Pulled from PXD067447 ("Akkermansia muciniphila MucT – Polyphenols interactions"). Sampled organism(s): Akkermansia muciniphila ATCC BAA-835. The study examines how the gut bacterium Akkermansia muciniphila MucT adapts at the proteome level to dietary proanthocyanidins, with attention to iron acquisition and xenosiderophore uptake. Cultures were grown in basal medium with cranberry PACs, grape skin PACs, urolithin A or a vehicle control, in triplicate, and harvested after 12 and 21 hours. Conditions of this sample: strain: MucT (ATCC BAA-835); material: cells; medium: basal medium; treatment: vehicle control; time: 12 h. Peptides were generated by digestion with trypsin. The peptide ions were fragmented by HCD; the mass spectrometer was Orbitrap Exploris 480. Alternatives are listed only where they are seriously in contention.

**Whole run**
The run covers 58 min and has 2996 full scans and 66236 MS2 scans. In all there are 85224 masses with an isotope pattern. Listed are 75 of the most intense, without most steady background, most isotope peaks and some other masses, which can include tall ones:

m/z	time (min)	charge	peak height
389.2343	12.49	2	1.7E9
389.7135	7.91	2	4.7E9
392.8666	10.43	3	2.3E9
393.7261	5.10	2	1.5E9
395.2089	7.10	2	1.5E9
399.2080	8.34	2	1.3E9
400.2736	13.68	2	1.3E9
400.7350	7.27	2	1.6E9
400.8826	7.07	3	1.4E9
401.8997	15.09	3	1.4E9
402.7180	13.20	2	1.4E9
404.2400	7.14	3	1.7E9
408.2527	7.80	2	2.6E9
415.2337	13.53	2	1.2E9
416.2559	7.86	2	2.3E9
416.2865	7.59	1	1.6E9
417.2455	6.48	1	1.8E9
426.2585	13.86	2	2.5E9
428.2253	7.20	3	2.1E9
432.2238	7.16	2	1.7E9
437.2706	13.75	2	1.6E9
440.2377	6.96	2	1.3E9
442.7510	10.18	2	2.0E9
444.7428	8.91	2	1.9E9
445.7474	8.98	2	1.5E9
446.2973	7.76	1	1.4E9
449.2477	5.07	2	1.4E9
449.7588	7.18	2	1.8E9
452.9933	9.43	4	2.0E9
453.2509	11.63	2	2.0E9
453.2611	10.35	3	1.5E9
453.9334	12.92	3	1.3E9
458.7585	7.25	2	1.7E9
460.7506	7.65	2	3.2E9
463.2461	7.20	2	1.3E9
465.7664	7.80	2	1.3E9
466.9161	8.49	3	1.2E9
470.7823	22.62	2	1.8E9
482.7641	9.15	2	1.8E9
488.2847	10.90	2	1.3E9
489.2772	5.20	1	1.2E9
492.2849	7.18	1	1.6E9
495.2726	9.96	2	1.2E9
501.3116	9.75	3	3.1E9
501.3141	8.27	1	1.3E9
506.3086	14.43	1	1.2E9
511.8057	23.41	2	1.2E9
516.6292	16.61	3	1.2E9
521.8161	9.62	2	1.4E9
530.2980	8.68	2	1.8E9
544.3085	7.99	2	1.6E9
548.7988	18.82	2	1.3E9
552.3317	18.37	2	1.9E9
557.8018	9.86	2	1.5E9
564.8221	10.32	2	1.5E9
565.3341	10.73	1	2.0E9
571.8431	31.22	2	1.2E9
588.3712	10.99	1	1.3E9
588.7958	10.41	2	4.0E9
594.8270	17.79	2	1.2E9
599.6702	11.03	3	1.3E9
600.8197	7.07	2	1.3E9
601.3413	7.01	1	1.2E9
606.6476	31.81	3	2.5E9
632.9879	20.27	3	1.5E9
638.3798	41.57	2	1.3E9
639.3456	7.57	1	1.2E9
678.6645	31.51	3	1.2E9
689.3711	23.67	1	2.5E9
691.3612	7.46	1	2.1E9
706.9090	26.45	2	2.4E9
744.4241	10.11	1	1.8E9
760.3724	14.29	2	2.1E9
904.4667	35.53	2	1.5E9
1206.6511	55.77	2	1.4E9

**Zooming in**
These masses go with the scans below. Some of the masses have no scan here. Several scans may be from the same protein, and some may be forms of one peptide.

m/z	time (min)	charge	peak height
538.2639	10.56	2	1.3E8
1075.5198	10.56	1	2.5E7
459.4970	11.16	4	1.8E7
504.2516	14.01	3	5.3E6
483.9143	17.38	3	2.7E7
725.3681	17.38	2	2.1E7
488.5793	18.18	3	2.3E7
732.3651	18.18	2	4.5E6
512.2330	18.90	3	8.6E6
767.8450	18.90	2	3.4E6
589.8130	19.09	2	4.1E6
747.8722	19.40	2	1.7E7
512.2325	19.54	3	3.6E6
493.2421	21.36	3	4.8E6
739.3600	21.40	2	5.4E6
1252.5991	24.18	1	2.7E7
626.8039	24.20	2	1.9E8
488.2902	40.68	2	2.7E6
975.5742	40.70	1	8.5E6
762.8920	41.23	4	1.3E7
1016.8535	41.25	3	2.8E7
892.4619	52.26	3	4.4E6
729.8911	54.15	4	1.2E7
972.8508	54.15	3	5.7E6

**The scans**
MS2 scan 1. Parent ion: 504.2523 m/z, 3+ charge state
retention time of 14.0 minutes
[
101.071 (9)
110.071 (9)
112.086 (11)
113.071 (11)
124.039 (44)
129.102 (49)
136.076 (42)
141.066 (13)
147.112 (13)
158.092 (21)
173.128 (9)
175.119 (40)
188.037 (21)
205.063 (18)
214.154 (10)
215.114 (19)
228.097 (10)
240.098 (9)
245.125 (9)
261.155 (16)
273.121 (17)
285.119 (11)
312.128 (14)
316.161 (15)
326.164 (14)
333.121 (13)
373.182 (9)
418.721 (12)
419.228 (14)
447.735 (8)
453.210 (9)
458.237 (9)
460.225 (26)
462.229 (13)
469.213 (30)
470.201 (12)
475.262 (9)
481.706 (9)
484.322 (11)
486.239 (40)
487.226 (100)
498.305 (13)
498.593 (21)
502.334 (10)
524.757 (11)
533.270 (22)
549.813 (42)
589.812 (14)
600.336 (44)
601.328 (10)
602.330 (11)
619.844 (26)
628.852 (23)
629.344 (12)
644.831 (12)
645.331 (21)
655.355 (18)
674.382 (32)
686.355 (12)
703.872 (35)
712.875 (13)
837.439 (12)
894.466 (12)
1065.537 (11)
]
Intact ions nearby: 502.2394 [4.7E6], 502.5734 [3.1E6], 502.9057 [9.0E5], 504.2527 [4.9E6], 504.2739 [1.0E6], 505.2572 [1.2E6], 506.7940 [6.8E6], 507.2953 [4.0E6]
Ranking:
#1 GM(+15.99)QLGNGYGDLKNK (prob. 90%)
Peak annotations:
m/z 129.102: y1-H2O
m/z 600.336: y5-NH3
m/z 136.076: imm. Y
m/z 674.382: y6
m/z 533.270: y10^2
m/z 645.331: y12-NH3^2
m/z 205.063: b2
m/z 261.155: y2
m/z 589.812: y11^2
m/z 419.228: y7^2
m/z 141.066: b2-CH4SO
m/z 147.112: y1
m/z 333.121: b3
m/z 644.831: y12-H2O^2
m/z 894.466: y8
m/z 837.439: y7
m/z 524.757: y10-NH3^2
m/z 484.322: y4-H2O
m/z 1065.537: y10
m/z 502.334: y4
m/z 101.071: imm. Q
m/z 447.735: y8^2

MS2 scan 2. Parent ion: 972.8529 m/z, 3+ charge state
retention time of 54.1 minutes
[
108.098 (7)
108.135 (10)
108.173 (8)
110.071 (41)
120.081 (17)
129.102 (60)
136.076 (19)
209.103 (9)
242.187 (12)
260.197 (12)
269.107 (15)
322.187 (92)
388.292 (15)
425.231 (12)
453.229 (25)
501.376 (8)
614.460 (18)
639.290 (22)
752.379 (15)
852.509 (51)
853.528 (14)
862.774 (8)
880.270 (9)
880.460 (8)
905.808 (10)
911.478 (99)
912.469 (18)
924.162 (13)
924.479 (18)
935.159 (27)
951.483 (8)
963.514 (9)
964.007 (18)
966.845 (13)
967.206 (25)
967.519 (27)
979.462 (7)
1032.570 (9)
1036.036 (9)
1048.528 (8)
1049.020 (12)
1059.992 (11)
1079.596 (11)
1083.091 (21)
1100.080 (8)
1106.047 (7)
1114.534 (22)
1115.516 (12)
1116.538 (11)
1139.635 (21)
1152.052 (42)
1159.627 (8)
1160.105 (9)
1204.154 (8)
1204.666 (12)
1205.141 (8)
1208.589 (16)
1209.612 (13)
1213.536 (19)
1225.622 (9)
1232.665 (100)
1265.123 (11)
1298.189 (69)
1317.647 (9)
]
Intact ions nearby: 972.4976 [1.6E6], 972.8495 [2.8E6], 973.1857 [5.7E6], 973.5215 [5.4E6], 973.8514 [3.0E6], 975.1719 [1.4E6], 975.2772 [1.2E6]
Ranking:
#1 IAHMGELTMNDMRSITSSIVDILKLK (prob. 90%)
Peak annotations:
m/z 1232.665: y22^2
m/z 911.478: y24^3
m/z 322.187: b3
m/z 1298.189: y23^2
m/z 129.102: y1-H2O
m/z 852.509: y15^2
m/z 1152.052: b21^2
m/z 110.071: imm. H
m/z 935.159: y25^3
m/z 453.229: b4
m/z 639.290: b6
m/z 1083.091: y19^2
m/z 1139.635: y20^2
m/z 1213.536: b11
m/z 614.460: y5
m/z 1208.589: b22^2
m/z 752.379: b7
m/z 388.292: y3
m/z 269.107: HM internal
m/z 966.845: prec-H2O^3
m/z 1204.666: y21^2 isotope
m/z 242.187: y2-H2O
m/z 425.231: a4
m/z 260.197: y2
m/z 1265.123: b23^2
m/z 1032.570: y18^2
m/z 209.103: AH internal
m/z 501.376: y4
m/z 1204.154: y21^2
m/z 979.462: b18-H2O^2

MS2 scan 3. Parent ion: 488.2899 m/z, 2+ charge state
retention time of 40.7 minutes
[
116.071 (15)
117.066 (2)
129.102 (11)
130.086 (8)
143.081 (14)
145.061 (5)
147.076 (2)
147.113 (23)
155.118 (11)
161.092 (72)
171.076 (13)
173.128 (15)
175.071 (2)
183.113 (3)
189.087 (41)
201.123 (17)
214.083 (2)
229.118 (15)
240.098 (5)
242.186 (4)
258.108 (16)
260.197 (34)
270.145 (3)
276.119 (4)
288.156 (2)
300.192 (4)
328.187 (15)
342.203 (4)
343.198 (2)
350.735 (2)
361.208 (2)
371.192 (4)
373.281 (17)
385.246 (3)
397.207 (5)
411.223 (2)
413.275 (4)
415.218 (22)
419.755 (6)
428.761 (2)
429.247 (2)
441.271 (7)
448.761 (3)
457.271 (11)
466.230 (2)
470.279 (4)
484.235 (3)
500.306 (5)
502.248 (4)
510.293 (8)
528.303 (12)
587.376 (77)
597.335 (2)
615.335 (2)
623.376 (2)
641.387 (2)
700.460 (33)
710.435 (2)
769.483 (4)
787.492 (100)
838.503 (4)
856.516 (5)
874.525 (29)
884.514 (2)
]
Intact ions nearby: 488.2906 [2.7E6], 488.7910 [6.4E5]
Ranking:
#1 TSSIVDILK (prob. 99%)
Peak annotations:
m/z 787.492: y7
m/z 587.376: y5
m/z 161.092: a2
m/z 189.087: b2
m/z 260.197: y2
m/z 700.460: y6
m/z 874.525: y8
m/z 147.113: y1
m/z 415.218: SIVD internal
m/z 373.281: y3
m/z 201.123: SI internal
m/z 258.108: b3-H2O
m/z 328.187: IVD internal
m/z 229.118: DI internal
m/z 173.128: SI-CO internal
m/z 171.076: b2-H2O
m/z 129.102: y1-H2O
m/z 130.086: y1-NH3
m/z 441.271: IVDI internal
m/z 856.516: y8-H2O
m/z 276.119: b3
m/z 342.203: DIL internal
m/z 300.192: SIV internal
m/z 242.186: y2-H2O
m/z 371.192: b4-H2O
m/z 769.483: y7-H2O
m/z 183.113: SI-H2O internal
m/z 270.145: SSI-H2O internal
m/z 385.246: y7-H2O^2
m/z 147.076: SS-CO internal
m/z 175.071: SS internal
m/z 350.735: y6^2
m/z 428.761: y8-H2O^2
m/z 288.156: SSI internal

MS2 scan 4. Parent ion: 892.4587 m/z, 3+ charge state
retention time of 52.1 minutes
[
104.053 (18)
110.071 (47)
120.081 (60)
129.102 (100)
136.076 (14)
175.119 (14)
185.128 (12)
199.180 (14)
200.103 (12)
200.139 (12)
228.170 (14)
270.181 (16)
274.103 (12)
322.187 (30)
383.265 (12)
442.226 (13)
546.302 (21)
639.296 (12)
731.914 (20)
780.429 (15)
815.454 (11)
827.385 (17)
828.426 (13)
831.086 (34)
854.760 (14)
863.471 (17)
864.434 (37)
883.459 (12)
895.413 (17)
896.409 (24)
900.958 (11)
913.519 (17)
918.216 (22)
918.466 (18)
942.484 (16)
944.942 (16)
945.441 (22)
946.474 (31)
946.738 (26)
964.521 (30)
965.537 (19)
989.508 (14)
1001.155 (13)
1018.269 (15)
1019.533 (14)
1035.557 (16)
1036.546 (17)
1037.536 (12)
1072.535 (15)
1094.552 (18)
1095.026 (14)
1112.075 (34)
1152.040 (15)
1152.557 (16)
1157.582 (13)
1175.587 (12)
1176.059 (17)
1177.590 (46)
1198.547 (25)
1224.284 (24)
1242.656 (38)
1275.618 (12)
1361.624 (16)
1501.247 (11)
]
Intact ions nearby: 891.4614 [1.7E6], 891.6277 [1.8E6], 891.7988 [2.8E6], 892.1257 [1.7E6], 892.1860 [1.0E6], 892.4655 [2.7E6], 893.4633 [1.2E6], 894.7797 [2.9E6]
Relative to scan 2, this peptide measures about 241.18 Da lighter. Recurring here: scan 2's b3, b6 and b21^2. Shifted by that mass, divided by the ion's charge: scan 2's y15^2 to 731.914 (y13^2 here), y22^2 to 1112.075 (y20^2 here), y23^2 to 1177.590 (y21^2 here), y24^3 to 831.086 (y22^3 here), y25^3 to 854.760 (y23^3 here).
Ranking:
#1 IAHMGELTMNDMRSITSSIVDILK (prob. 90%)
Peak annotations:
m/z 129.102: y1-H2O
m/z 110.071: imm. H
m/z 1177.590: y21^2
m/z 831.086: y22^3
m/z 1112.075: y20^2
m/z 322.187: b3
m/z 945.441: b17^2 isotope
m/z 731.914: y13^2
m/z 104.053: imm. M
m/z 1094.552: b20^2
m/z 944.942: b17^2
m/z 1152.040: b21^2
m/z 780.429: y14-H2O^2
m/z 854.760: y23^3
m/z 185.128: b2
m/z 639.296: b6

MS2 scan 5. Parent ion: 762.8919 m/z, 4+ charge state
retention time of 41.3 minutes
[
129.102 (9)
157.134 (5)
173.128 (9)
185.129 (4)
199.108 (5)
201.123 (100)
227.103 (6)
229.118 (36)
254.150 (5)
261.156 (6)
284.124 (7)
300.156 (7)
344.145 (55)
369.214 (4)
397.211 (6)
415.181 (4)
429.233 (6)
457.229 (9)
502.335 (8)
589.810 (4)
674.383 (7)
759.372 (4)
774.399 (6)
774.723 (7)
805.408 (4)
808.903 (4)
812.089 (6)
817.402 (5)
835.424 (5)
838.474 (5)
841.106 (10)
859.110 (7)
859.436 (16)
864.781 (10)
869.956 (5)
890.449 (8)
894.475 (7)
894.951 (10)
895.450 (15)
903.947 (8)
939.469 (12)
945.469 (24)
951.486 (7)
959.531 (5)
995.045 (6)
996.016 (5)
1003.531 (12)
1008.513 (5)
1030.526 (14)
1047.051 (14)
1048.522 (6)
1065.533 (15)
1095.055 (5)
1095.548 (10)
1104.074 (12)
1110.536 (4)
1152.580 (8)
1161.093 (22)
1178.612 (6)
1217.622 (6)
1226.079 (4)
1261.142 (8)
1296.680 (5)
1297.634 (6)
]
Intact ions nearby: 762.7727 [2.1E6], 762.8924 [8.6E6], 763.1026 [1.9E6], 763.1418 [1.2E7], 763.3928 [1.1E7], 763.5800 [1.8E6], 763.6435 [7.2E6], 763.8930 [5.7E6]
Relative to scan 1, the neutral mass is about 1537.80 Da heavier. Shared peaks include scan 1's y2, y4, y6, y8, y10 and y11^2.
Ranking:
#1 DIDIASLNNSLIERGMQLGNGYGDLKNK (prob. 99%)
Peak annotations:
m/z 201.123: a2
m/z 344.145: b3
m/z 229.118: b2
m/z 1161.093: y21^2
m/z 1065.533: y10
m/z 1047.051: y19^2
m/z 1104.074: y20^2
m/z 1003.531: y18^2
m/z 864.781: y24^3
m/z 1095.548: y20-NH3^2
m/z 841.106: y23^3
m/z 129.102: y1-H2O
m/z 457.229: b4
m/z 1261.142: y23^2
m/z 502.335: y4
m/z 890.449: y16^2
m/z 1152.580: y21-NH3^2
m/z 674.383: y6
m/z 300.156: DIA internal
m/z 894.475: y8
m/z 429.233: a4
m/z 1217.622: y22^2
m/z 774.399: y21^3
m/z 812.089: y22^3
m/z 1178.612: y11
m/z 261.156: y2
m/z 1048.522: y10-NH3
m/z 1296.680: y24^2
m/z 817.402: y15-NH3^2
m/z 1095.055: y20-H2O^2
m/z 157.134: IA-CO internal
m/z 1008.513: y9
m/z 589.810: y11^2
m/z 185.129: IA internal

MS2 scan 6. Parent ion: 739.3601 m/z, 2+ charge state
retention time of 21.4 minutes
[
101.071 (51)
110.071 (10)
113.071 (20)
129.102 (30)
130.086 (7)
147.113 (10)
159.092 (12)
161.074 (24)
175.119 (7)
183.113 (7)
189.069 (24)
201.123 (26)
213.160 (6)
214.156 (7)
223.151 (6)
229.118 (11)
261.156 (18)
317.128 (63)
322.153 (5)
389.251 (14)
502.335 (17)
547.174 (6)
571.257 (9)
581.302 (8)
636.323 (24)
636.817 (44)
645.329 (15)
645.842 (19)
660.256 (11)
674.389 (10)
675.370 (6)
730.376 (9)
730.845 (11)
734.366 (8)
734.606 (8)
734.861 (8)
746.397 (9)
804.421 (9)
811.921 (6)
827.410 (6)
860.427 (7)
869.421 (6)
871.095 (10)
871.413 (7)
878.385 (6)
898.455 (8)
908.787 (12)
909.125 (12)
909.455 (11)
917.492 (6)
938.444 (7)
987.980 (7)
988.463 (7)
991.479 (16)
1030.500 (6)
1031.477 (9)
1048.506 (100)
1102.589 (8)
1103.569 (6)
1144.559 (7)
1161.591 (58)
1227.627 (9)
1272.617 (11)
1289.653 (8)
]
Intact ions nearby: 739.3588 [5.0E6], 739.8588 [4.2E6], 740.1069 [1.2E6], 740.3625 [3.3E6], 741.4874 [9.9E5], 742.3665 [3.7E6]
Compared with scan 1, this peptide measures about 33.03 Da lighter. Shared peaks include that scan's y1, y2, y4 and y6.
Ranking:
#1 GMQLGN(-17.03)GYGDLKNK (prob. 70%)
Peak annotations:
m/z 1048.506: y10
m/z 317.128: b3
m/z 1161.591: y11
m/z 101.071: imm. Q
m/z 636.817: y12-NH3^2
m/z 129.102: y1-H2O
m/z 201.123: DL-CO internal
m/z 161.074: a2
m/z 189.069: b2
m/z 636.323: y12-H2O^2
m/z 261.156: y2
m/z 502.335: y4
m/z 991.479: y9
m/z 645.329: y12^2
m/z 389.251: y3
m/z 1272.617: y12-NH3
m/z 730.845: prec-NH3^2
m/z 229.118: DL internal
m/z 147.113: y1
m/z 674.389: y6
m/z 1031.477: y10-NH3
m/z 581.302: y11^2
m/z 1289.653: y12
m/z 130.086: y1-NH3
m/z 1144.559: y11-NH3
m/z 1030.500: y10-H2O

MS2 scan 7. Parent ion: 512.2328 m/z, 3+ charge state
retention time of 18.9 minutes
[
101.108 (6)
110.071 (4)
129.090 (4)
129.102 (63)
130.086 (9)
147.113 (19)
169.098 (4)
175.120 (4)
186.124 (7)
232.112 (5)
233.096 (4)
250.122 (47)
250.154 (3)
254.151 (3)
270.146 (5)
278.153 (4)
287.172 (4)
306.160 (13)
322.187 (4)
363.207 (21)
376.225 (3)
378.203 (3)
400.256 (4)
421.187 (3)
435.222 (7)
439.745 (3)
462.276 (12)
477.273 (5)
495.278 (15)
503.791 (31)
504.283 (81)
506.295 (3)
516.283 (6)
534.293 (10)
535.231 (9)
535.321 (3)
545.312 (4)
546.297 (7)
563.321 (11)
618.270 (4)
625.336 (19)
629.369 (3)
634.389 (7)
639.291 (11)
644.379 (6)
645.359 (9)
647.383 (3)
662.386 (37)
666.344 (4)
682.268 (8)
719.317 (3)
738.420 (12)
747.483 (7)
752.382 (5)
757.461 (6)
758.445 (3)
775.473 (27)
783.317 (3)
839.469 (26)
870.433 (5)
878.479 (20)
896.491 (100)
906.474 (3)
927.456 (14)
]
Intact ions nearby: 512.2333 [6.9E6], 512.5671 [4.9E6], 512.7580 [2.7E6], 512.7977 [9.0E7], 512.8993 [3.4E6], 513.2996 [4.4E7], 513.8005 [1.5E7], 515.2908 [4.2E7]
Relative to scan 2, this peptide measures about 1381.86 Da lighter. Recurring here: scan 2's b3, b6 and b7.
Ranking:
#1 IAHMGELTM(+15.99)NDMR (prob. 90%)
Peak annotations:
m/z 306.160: y2
m/z 639.291: b6
m/z 535.231: y4
m/z 682.268: y5
m/z 435.222: b4-H2O
m/z 752.382: b7
m/z 618.270: y5-CH4SO
m/z 175.120: y1
m/z 110.071: imm. H
m/z 322.187: b3
m/z 783.317: y6
m/z 719.317: y6-CH4SO
m/z 421.187: y3
Probable co-eluting peptide: KGTLYVICK/2 at m/z 512.80, with y1 147.113, b2 186.124, y2 250.122, b3 287.172, y3 363.207, b4 400.256, y4 462.276, b5 563.321, y5 625.336, b6 662.386, y6 738.420, b7 775.473, y7 839.469, b8 878.479, y8 896.491

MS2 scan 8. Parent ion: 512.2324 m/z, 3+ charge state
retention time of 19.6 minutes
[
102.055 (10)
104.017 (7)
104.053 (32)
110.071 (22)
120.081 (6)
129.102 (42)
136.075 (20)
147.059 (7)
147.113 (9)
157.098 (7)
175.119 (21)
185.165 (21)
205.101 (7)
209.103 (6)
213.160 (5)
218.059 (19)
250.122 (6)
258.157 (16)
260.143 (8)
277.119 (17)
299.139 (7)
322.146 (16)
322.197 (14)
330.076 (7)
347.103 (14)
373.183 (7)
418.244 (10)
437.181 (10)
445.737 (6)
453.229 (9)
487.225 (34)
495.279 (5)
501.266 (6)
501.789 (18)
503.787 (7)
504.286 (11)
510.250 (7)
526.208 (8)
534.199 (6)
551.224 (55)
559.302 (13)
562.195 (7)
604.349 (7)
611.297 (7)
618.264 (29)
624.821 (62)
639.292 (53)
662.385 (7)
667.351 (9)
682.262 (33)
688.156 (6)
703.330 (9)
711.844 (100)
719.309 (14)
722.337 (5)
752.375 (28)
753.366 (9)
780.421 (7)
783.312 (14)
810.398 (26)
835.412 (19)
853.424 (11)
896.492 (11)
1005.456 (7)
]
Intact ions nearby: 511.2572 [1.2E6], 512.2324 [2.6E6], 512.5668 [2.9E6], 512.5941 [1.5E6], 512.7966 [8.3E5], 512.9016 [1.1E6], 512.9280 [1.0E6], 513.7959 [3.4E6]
The same precursor as scan 7. A modification may sit on another residue here, which would move the fragments between the two sites. Shared peaks include scan 7's b6, b7, y1, y5 and y6.
Ranking:
#1 IAHMGELTMNDM(+15.99)R (prob. 99%)
Peak annotations:
m/z 551.224: y4
m/z 639.292: b6
m/z 487.225: y4-CH4SO
m/z 682.262: y5
m/z 104.053: imm. M
m/z 618.264: y5-CH4SO
m/z 752.375: b7
m/z 110.071: imm. H
m/z 175.119: y1
m/z 835.412: b8-H2O
m/z 258.157: y2-CH4SO
m/z 719.309: y6-CH4SO
m/z 783.312: y6
m/z 853.424: b8
m/z 437.181: y3
m/z 102.055: imm. E
m/z 453.229: b4
m/z 510.250: b5
m/z 373.183: y3-CH4SO
m/z 611.297: a6
m/z 534.199: y4-NH3

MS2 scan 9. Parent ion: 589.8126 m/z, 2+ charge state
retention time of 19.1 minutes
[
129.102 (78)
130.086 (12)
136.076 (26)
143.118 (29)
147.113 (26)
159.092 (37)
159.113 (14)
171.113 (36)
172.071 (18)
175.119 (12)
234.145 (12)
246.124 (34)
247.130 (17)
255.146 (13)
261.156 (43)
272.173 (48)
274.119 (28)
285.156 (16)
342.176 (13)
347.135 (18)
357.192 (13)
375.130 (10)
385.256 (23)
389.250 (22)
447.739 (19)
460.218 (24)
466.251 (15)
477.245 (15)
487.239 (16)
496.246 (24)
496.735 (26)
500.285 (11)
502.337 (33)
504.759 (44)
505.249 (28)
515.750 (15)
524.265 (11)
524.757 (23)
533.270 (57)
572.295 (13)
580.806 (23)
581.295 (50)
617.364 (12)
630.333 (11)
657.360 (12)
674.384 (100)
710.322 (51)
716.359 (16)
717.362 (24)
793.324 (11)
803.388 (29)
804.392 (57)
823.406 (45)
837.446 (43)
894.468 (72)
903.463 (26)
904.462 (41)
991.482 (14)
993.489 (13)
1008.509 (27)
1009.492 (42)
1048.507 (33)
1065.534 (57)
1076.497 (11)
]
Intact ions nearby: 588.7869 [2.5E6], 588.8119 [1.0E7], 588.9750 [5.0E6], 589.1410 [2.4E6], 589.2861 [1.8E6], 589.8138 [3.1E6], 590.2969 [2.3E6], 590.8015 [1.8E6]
Against scan 5, this peptide measures about 1869.93 Da lighter. The peaks in common include scan 5's y2, y4, y6, y8, y9 and y10.
Ranking:
#1 LGNGYGDLKNK (prob. 99%)
Peak annotations:
m/z 674.384: y6
m/z 129.102: y1-H2O
m/z 894.468: y8
m/z 1065.534: y10
m/z 533.270: y10^2
m/z 581.295: prec-NH3^2
m/z 504.759: y9^2
m/z 837.446: y7
m/z 261.156: y2
m/z 171.113: b2
m/z 502.337: y4
m/z 1048.507: y10-NH3
m/z 143.118: a2
m/z 1008.509: y9
m/z 147.113: y1
m/z 136.076: imm. Y
m/z 496.246: y9-NH3^2
m/z 580.806: prec-H2O^2
m/z 524.757: y10-NH3^2
m/z 389.250: y3
m/z 447.739: y8^2
m/z 172.071: GN internal
m/z 285.156: b3
m/z 991.482: y9-NH3
m/z 342.176: b4
m/z 657.360: y6-NH3
m/z 617.364: y5
m/z 130.086: y1-NH3
m/z 524.265: y10-H2O^2

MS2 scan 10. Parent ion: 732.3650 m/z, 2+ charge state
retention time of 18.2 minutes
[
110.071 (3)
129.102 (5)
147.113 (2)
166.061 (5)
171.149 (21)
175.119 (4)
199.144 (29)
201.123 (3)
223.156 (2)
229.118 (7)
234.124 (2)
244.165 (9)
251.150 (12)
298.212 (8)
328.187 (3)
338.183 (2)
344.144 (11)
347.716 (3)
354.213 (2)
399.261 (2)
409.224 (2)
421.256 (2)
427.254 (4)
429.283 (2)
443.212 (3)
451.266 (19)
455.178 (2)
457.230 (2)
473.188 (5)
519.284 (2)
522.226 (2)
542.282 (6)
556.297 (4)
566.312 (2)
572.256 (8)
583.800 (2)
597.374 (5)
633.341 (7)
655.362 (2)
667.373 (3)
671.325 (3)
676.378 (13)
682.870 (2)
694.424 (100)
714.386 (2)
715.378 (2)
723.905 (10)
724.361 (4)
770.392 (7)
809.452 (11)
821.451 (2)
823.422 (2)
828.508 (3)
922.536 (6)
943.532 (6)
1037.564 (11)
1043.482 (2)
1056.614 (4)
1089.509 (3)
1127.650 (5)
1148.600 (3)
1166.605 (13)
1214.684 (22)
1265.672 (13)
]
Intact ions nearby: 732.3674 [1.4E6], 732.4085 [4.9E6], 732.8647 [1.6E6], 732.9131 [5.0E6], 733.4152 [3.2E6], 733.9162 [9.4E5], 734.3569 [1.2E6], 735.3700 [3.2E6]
Ranking:
#1 FARHEAMAEFVR (prob. 90%)
Peak annotations:
m/z 175.119: y1
m/z 1089.509: y9
m/z 110.071: imm. H
m/z 1043.482: b9
m/z 823.422: y7
m/z 421.256: y3
Probable co-eluting peptide: IHSAIDALNAGVRK/2 at m/z 732.92, with y1 147.113, b2 251.150, b3 338.183, b8 821.451, y8 828.508, y9 943.532, y10 1056.614, y11 1127.650, y12 1214.684

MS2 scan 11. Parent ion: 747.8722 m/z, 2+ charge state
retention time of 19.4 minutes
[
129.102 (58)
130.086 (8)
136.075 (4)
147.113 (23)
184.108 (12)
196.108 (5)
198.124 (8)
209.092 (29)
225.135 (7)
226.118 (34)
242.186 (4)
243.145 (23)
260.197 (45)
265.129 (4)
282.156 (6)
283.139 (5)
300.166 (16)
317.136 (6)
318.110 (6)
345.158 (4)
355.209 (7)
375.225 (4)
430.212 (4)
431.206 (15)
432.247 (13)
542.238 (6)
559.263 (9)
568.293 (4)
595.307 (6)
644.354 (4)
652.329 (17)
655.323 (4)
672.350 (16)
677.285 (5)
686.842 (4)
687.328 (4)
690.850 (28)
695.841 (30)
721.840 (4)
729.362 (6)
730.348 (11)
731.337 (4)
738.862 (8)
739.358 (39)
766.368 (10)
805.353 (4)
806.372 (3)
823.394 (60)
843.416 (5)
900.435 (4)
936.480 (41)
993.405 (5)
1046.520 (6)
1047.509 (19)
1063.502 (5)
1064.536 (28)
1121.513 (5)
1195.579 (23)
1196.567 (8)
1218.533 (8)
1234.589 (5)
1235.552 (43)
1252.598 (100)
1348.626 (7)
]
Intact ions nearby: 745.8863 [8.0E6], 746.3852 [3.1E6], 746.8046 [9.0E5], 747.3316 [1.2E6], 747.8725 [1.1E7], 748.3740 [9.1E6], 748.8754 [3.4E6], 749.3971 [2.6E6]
Ranking:
#1 GMQLGNGYGDLKNK (prob. 60%)
Peak annotations:
m/z 129.102: y1-H2O
m/z 739.358: prec-NH3^2
m/z 147.113: y1
m/z 243.145: y2-H2O
m/z 1047.509: y10-H2O
m/z 738.862: prec-H2O^2
m/z 130.086: y1-NH3
m/z 1348.626: b13
m/z 1234.589: b12
m/z 993.405: b10
m/z 430.212: b4
m/z 136.075: imm. Y

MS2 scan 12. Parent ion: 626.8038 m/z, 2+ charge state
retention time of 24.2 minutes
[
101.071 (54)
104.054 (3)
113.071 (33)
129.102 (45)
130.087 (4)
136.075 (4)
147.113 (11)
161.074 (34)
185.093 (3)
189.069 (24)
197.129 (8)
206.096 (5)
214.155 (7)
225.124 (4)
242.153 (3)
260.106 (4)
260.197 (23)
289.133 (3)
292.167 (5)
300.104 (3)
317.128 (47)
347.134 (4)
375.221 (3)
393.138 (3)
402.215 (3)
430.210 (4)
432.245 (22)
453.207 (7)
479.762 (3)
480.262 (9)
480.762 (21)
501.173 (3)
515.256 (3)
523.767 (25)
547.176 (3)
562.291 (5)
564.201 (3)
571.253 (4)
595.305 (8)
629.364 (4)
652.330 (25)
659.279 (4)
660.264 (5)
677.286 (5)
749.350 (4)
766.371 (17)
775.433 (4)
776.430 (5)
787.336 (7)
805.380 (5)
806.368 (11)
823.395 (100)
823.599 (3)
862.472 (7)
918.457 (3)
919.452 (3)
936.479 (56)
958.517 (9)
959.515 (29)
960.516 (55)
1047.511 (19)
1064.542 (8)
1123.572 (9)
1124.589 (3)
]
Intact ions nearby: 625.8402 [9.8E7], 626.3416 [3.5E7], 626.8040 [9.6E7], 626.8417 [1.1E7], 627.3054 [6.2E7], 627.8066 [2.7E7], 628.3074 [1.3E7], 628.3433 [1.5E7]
Ranking:
#1 GMQLGNGYGDLK (prob. 99%)
Peak annotations:
m/z 823.395: y8
m/z 936.479: y9
m/z 101.071: imm. Q
m/z 317.128: b3
m/z 129.102: y1-H2O
m/z 161.074: a2
m/z 652.330: y6
m/z 523.767: y10-H2O^2
m/z 189.069: b2
m/z 260.197: y2
m/z 432.245: y4
m/z 1047.511: y10-NH3
m/z 766.371: y7
m/z 806.368: y8-NH3
m/z 147.113: y1
m/z 1064.542: y10
m/z 595.305: y5
m/z 805.380: y8-H2O
m/z 130.087: y1-NH3
m/z 430.210: b4
m/z 749.350: y7-NH3
m/z 136.075: imm. Y
m/z 260.106: MQ internal
m/z 393.138: GYGD internal
m/z 402.215: a4
m/z 919.452: y9-NH3
m/z 375.221: y3
m/z 289.133: a3
m/z 104.054: imm. M
m/z 300.104: b3-NH3

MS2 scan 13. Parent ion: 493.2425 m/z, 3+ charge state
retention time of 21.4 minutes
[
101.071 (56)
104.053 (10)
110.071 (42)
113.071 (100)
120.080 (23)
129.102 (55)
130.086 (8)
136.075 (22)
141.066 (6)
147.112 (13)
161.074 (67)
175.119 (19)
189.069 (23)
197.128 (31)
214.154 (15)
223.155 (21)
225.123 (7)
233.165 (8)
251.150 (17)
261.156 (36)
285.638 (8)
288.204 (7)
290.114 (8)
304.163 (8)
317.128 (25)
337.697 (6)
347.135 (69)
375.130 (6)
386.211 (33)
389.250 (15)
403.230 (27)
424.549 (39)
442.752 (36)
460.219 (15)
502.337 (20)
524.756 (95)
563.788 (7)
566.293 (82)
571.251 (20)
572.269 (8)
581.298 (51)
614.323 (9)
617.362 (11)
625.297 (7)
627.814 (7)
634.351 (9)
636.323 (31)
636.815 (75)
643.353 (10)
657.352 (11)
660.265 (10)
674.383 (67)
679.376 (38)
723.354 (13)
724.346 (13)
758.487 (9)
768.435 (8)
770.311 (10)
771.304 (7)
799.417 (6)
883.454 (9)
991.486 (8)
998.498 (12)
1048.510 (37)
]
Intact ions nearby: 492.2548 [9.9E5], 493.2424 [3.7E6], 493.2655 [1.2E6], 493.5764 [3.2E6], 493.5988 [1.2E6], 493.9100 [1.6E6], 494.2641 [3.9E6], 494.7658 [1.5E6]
Compared with scan 1, the neutral mass is about 33.03 Da lighter. Recurring here: that scan's y1, y2, y4 and y6.
Ranking:
#1 GMQLGN(-17.03)GYGDLKNK (prob. 70%)
Peak annotations:
m/z 524.756: y10^2
m/z 636.815: y12-NH3^2
m/z 161.074: a2
m/z 674.383: y6
m/z 101.071: imm. Q
m/z 129.102: y1-H2O
m/z 581.298: y11^2
m/z 1048.510: y10
m/z 261.156: y2
m/z 636.323: y12-H2O^2
m/z 317.128: b3
m/z 189.069: b2
m/z 136.075: imm. Y
m/z 502.337: y4
m/z 389.250: y3
m/z 147.112: y1
m/z 617.362: y5
m/z 657.352: y6-NH3
m/z 104.053: imm. M
m/z 130.086: y1-NH3
m/z 991.486: y9
m/z 337.697: y6^2
m/z 375.130: GN(-17.03)GY internal

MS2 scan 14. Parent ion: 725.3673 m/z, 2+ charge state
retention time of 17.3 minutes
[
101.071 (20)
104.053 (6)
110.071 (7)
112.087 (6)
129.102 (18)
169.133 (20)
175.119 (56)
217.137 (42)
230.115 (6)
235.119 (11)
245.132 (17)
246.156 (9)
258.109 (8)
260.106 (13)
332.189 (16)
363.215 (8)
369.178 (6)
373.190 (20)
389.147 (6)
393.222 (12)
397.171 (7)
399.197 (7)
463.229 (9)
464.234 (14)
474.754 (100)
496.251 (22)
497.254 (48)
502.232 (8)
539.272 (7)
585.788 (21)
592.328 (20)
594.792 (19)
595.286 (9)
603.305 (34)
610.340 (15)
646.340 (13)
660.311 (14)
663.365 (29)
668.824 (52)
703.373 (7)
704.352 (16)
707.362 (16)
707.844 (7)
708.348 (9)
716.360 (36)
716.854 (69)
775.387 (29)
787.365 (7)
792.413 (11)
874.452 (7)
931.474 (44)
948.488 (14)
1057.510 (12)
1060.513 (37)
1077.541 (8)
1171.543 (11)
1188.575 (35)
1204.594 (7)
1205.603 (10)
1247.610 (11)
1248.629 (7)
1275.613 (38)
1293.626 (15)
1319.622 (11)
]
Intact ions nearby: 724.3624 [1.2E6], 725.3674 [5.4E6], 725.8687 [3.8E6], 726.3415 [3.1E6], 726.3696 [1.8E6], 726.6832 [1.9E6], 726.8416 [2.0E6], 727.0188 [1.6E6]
Ranking:
#1 IMQEGVENRFAR (prob. 99%)
Peak annotations:
m/z 474.754: y8^2
m/z 716.854: prec-NH3^2
m/z 175.119: y1
m/z 668.824: y11^2
m/z 931.474: y8-NH3
m/z 217.137: a2
m/z 1275.613: b11
m/z 1060.513: y9-NH3
m/z 716.360: prec-H2O^2
m/z 1188.575: y10-NH3
m/z 603.305: y10^2
m/z 775.387: y6-NH3
m/z 663.365: y5
m/z 101.071: imm. Q
m/z 373.190: b3
m/z 594.792: y10-NH3^2
m/z 245.132: b2
m/z 660.311: y11-NH3^2
m/z 260.106: MQ internal
m/z 646.340: y5-NH3
m/z 393.222: y3
m/z 1057.510: b9
m/z 792.413: y6
m/z 1319.622: y11-NH3
m/z 1205.603: y10
m/z 246.156: y2
m/z 1077.541: y9
m/z 258.109: QE internal
m/z 502.232: b4
m/z 787.365: b7
m/z 539.272: y9^2
m/z 874.452: y7-NH3
m/z 230.115: QE-CO internal
m/z 112.087: imm. R-NH3
m/z 104.053: imm. M
m/z 389.147: MQE internal

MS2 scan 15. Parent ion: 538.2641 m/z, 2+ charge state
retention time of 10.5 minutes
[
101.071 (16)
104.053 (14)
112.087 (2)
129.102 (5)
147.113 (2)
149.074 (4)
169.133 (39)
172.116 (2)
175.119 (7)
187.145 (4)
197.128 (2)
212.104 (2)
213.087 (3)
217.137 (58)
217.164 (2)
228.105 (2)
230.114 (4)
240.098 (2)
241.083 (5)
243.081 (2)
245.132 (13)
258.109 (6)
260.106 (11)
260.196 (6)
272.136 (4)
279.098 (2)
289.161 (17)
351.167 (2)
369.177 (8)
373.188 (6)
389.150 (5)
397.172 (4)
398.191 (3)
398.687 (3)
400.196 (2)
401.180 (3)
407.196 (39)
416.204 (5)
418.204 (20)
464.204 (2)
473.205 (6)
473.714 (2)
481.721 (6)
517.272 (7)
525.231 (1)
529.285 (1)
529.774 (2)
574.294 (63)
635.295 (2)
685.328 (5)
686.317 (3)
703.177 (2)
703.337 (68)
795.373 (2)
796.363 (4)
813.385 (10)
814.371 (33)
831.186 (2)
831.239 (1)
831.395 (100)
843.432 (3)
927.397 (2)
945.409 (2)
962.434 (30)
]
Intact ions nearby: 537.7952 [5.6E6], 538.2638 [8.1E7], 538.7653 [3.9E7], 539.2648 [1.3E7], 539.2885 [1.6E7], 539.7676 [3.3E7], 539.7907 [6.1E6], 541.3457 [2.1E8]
Compared with scan 14, this peptide measures about 374.21 Da lighter. Recurring here: that scan's b2, b3 and y1. Shifted by that mass, divided by the ion's charge: that scan's y5 to 289.161 (y2 here), y6 to 418.204 (y3 here), y9 to 703.337 (y6 here), y10 to 831.395 (y7 here), y10^2 to 416.204 (y7^2 here).
Ranking:
#1 IMQEGVENR (prob. 99%)
Peak annotations:
m/z 831.395: y7
m/z 703.337: y6
m/z 574.294: y5
m/z 217.137: a2
m/z 407.196: y7-H2O^2
m/z 814.371: y7-NH3
m/z 962.434: y8
m/z 418.204: y3
m/z 289.161: y2
m/z 101.071: imm. Q
m/z 104.053: imm. M
m/z 245.132: b2
m/z 260.106: MQ internal
m/z 813.385: y7-H2O
m/z 175.119: y1
m/z 517.272: y4
m/z 373.188: b3
m/z 481.721: y8^2
m/z 258.109: QE internal
m/z 473.205: y8-NH3^2
m/z 416.204: y7^2
m/z 685.328: y6-H2O
m/z 389.150: MQE internal
m/z 230.114: QE-CO internal
m/z 272.136: y2-NH3
m/z 401.180: y3-NH3
m/z 240.098: QE-H2O internal
m/z 945.409: y8-NH3
m/z 400.196: y3-H2O
m/z 112.087: imm. R-NH3

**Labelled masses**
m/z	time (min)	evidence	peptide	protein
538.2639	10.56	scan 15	IMQEGVENR	Alanine--glyoxylate transaminase (B2UQ05)
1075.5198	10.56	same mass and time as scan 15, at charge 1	IMQEGVENR	Alanine--glyoxylate transaminase (B2UQ05)
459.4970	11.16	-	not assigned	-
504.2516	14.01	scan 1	GM(+15.99)QLGNGYGDLKNK	Alanine--glyoxylate transaminase (B2UQ05)
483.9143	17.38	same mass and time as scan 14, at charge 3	IMQEGVENRFAR	Alanine--glyoxylate transaminase (B2UQ05)
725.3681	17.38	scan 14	IMQEGVENRFAR	Alanine--glyoxylate transaminase (B2UQ05)
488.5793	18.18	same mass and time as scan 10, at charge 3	FARHEAMAEFVR	Alanine--glyoxylate transaminase (B2UQ05)
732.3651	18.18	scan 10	FARHEAMAEFVR	Alanine--glyoxylate transaminase (B2UQ05)
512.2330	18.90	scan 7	IAHMGELTM(+15.99)NDMR	Alanine--glyoxylate transaminase (B2UQ05)
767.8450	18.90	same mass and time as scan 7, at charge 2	IAHMGELTM(+15.99)NDMR	Alanine--glyoxylate transaminase (B2UQ05)
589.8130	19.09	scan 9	LGNGYGDLKNK	Alanine--glyoxylate transaminase (B2UQ05)
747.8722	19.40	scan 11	GMQLGNGYGDLKNK (uncertain)	Alanine--glyoxylate transaminase (B2UQ05), if the peptide is right
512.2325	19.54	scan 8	IAHMGELTMNDM(+15.99)R	Alanine--glyoxylate transaminase (B2UQ05)
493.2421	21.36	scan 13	GMQLGN(-17.03)GYGDLKNK (uncertain)	Alanine--glyoxylate transaminase (B2UQ05), if the peptide is right
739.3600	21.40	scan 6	GMQLGN(-17.03)GYGDLKNK (uncertain)	Alanine--glyoxylate transaminase (B2UQ05), if the peptide is right
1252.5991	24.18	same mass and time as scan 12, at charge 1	GMQLGNGYGDLK	Alanine--glyoxylate transaminase (B2UQ05)
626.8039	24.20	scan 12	GMQLGNGYGDLK	Alanine--glyoxylate transaminase (B2UQ05)
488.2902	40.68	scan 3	TSSIVDILK	Alanine--glyoxylate transaminase (B2UQ05)
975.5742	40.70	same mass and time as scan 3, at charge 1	TSSIVDILK	Alanine--glyoxylate transaminase (B2UQ05)
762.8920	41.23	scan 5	DIDIASLNNSLIERGMQLGNGYGDLKNK	Alanine--glyoxylate transaminase (B2UQ05)
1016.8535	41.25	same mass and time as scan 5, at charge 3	DIDIASLNNSLIERGMQLGNGYGDLKNK	Alanine--glyoxylate transaminase (B2UQ05)
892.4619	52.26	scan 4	IAHMGELTMNDMRSITSSIVDILK	Alanine--glyoxylate transaminase (B2UQ05)
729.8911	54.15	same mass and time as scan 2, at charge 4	IAHMGELTMNDMRSITSSIVDILKLK	Alanine--glyoxylate transaminase (B2UQ05)
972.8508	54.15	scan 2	IAHMGELTMNDMRSITSSIVDILKLK	Alanine--glyoxylate transaminase (B2UQ05)

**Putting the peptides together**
- Scans 1, 2, 3, 4, 5, 7, 8, 9, 10, 12, 14 and 15: 11 peptides of Alanine--glyoxylate transaminase (Amuc_0703, B2UQ05). These scans cover residues 253-273, 301-328 and 332-357 of its 357 residues. Scans 6, 11 and 13 may belong here too.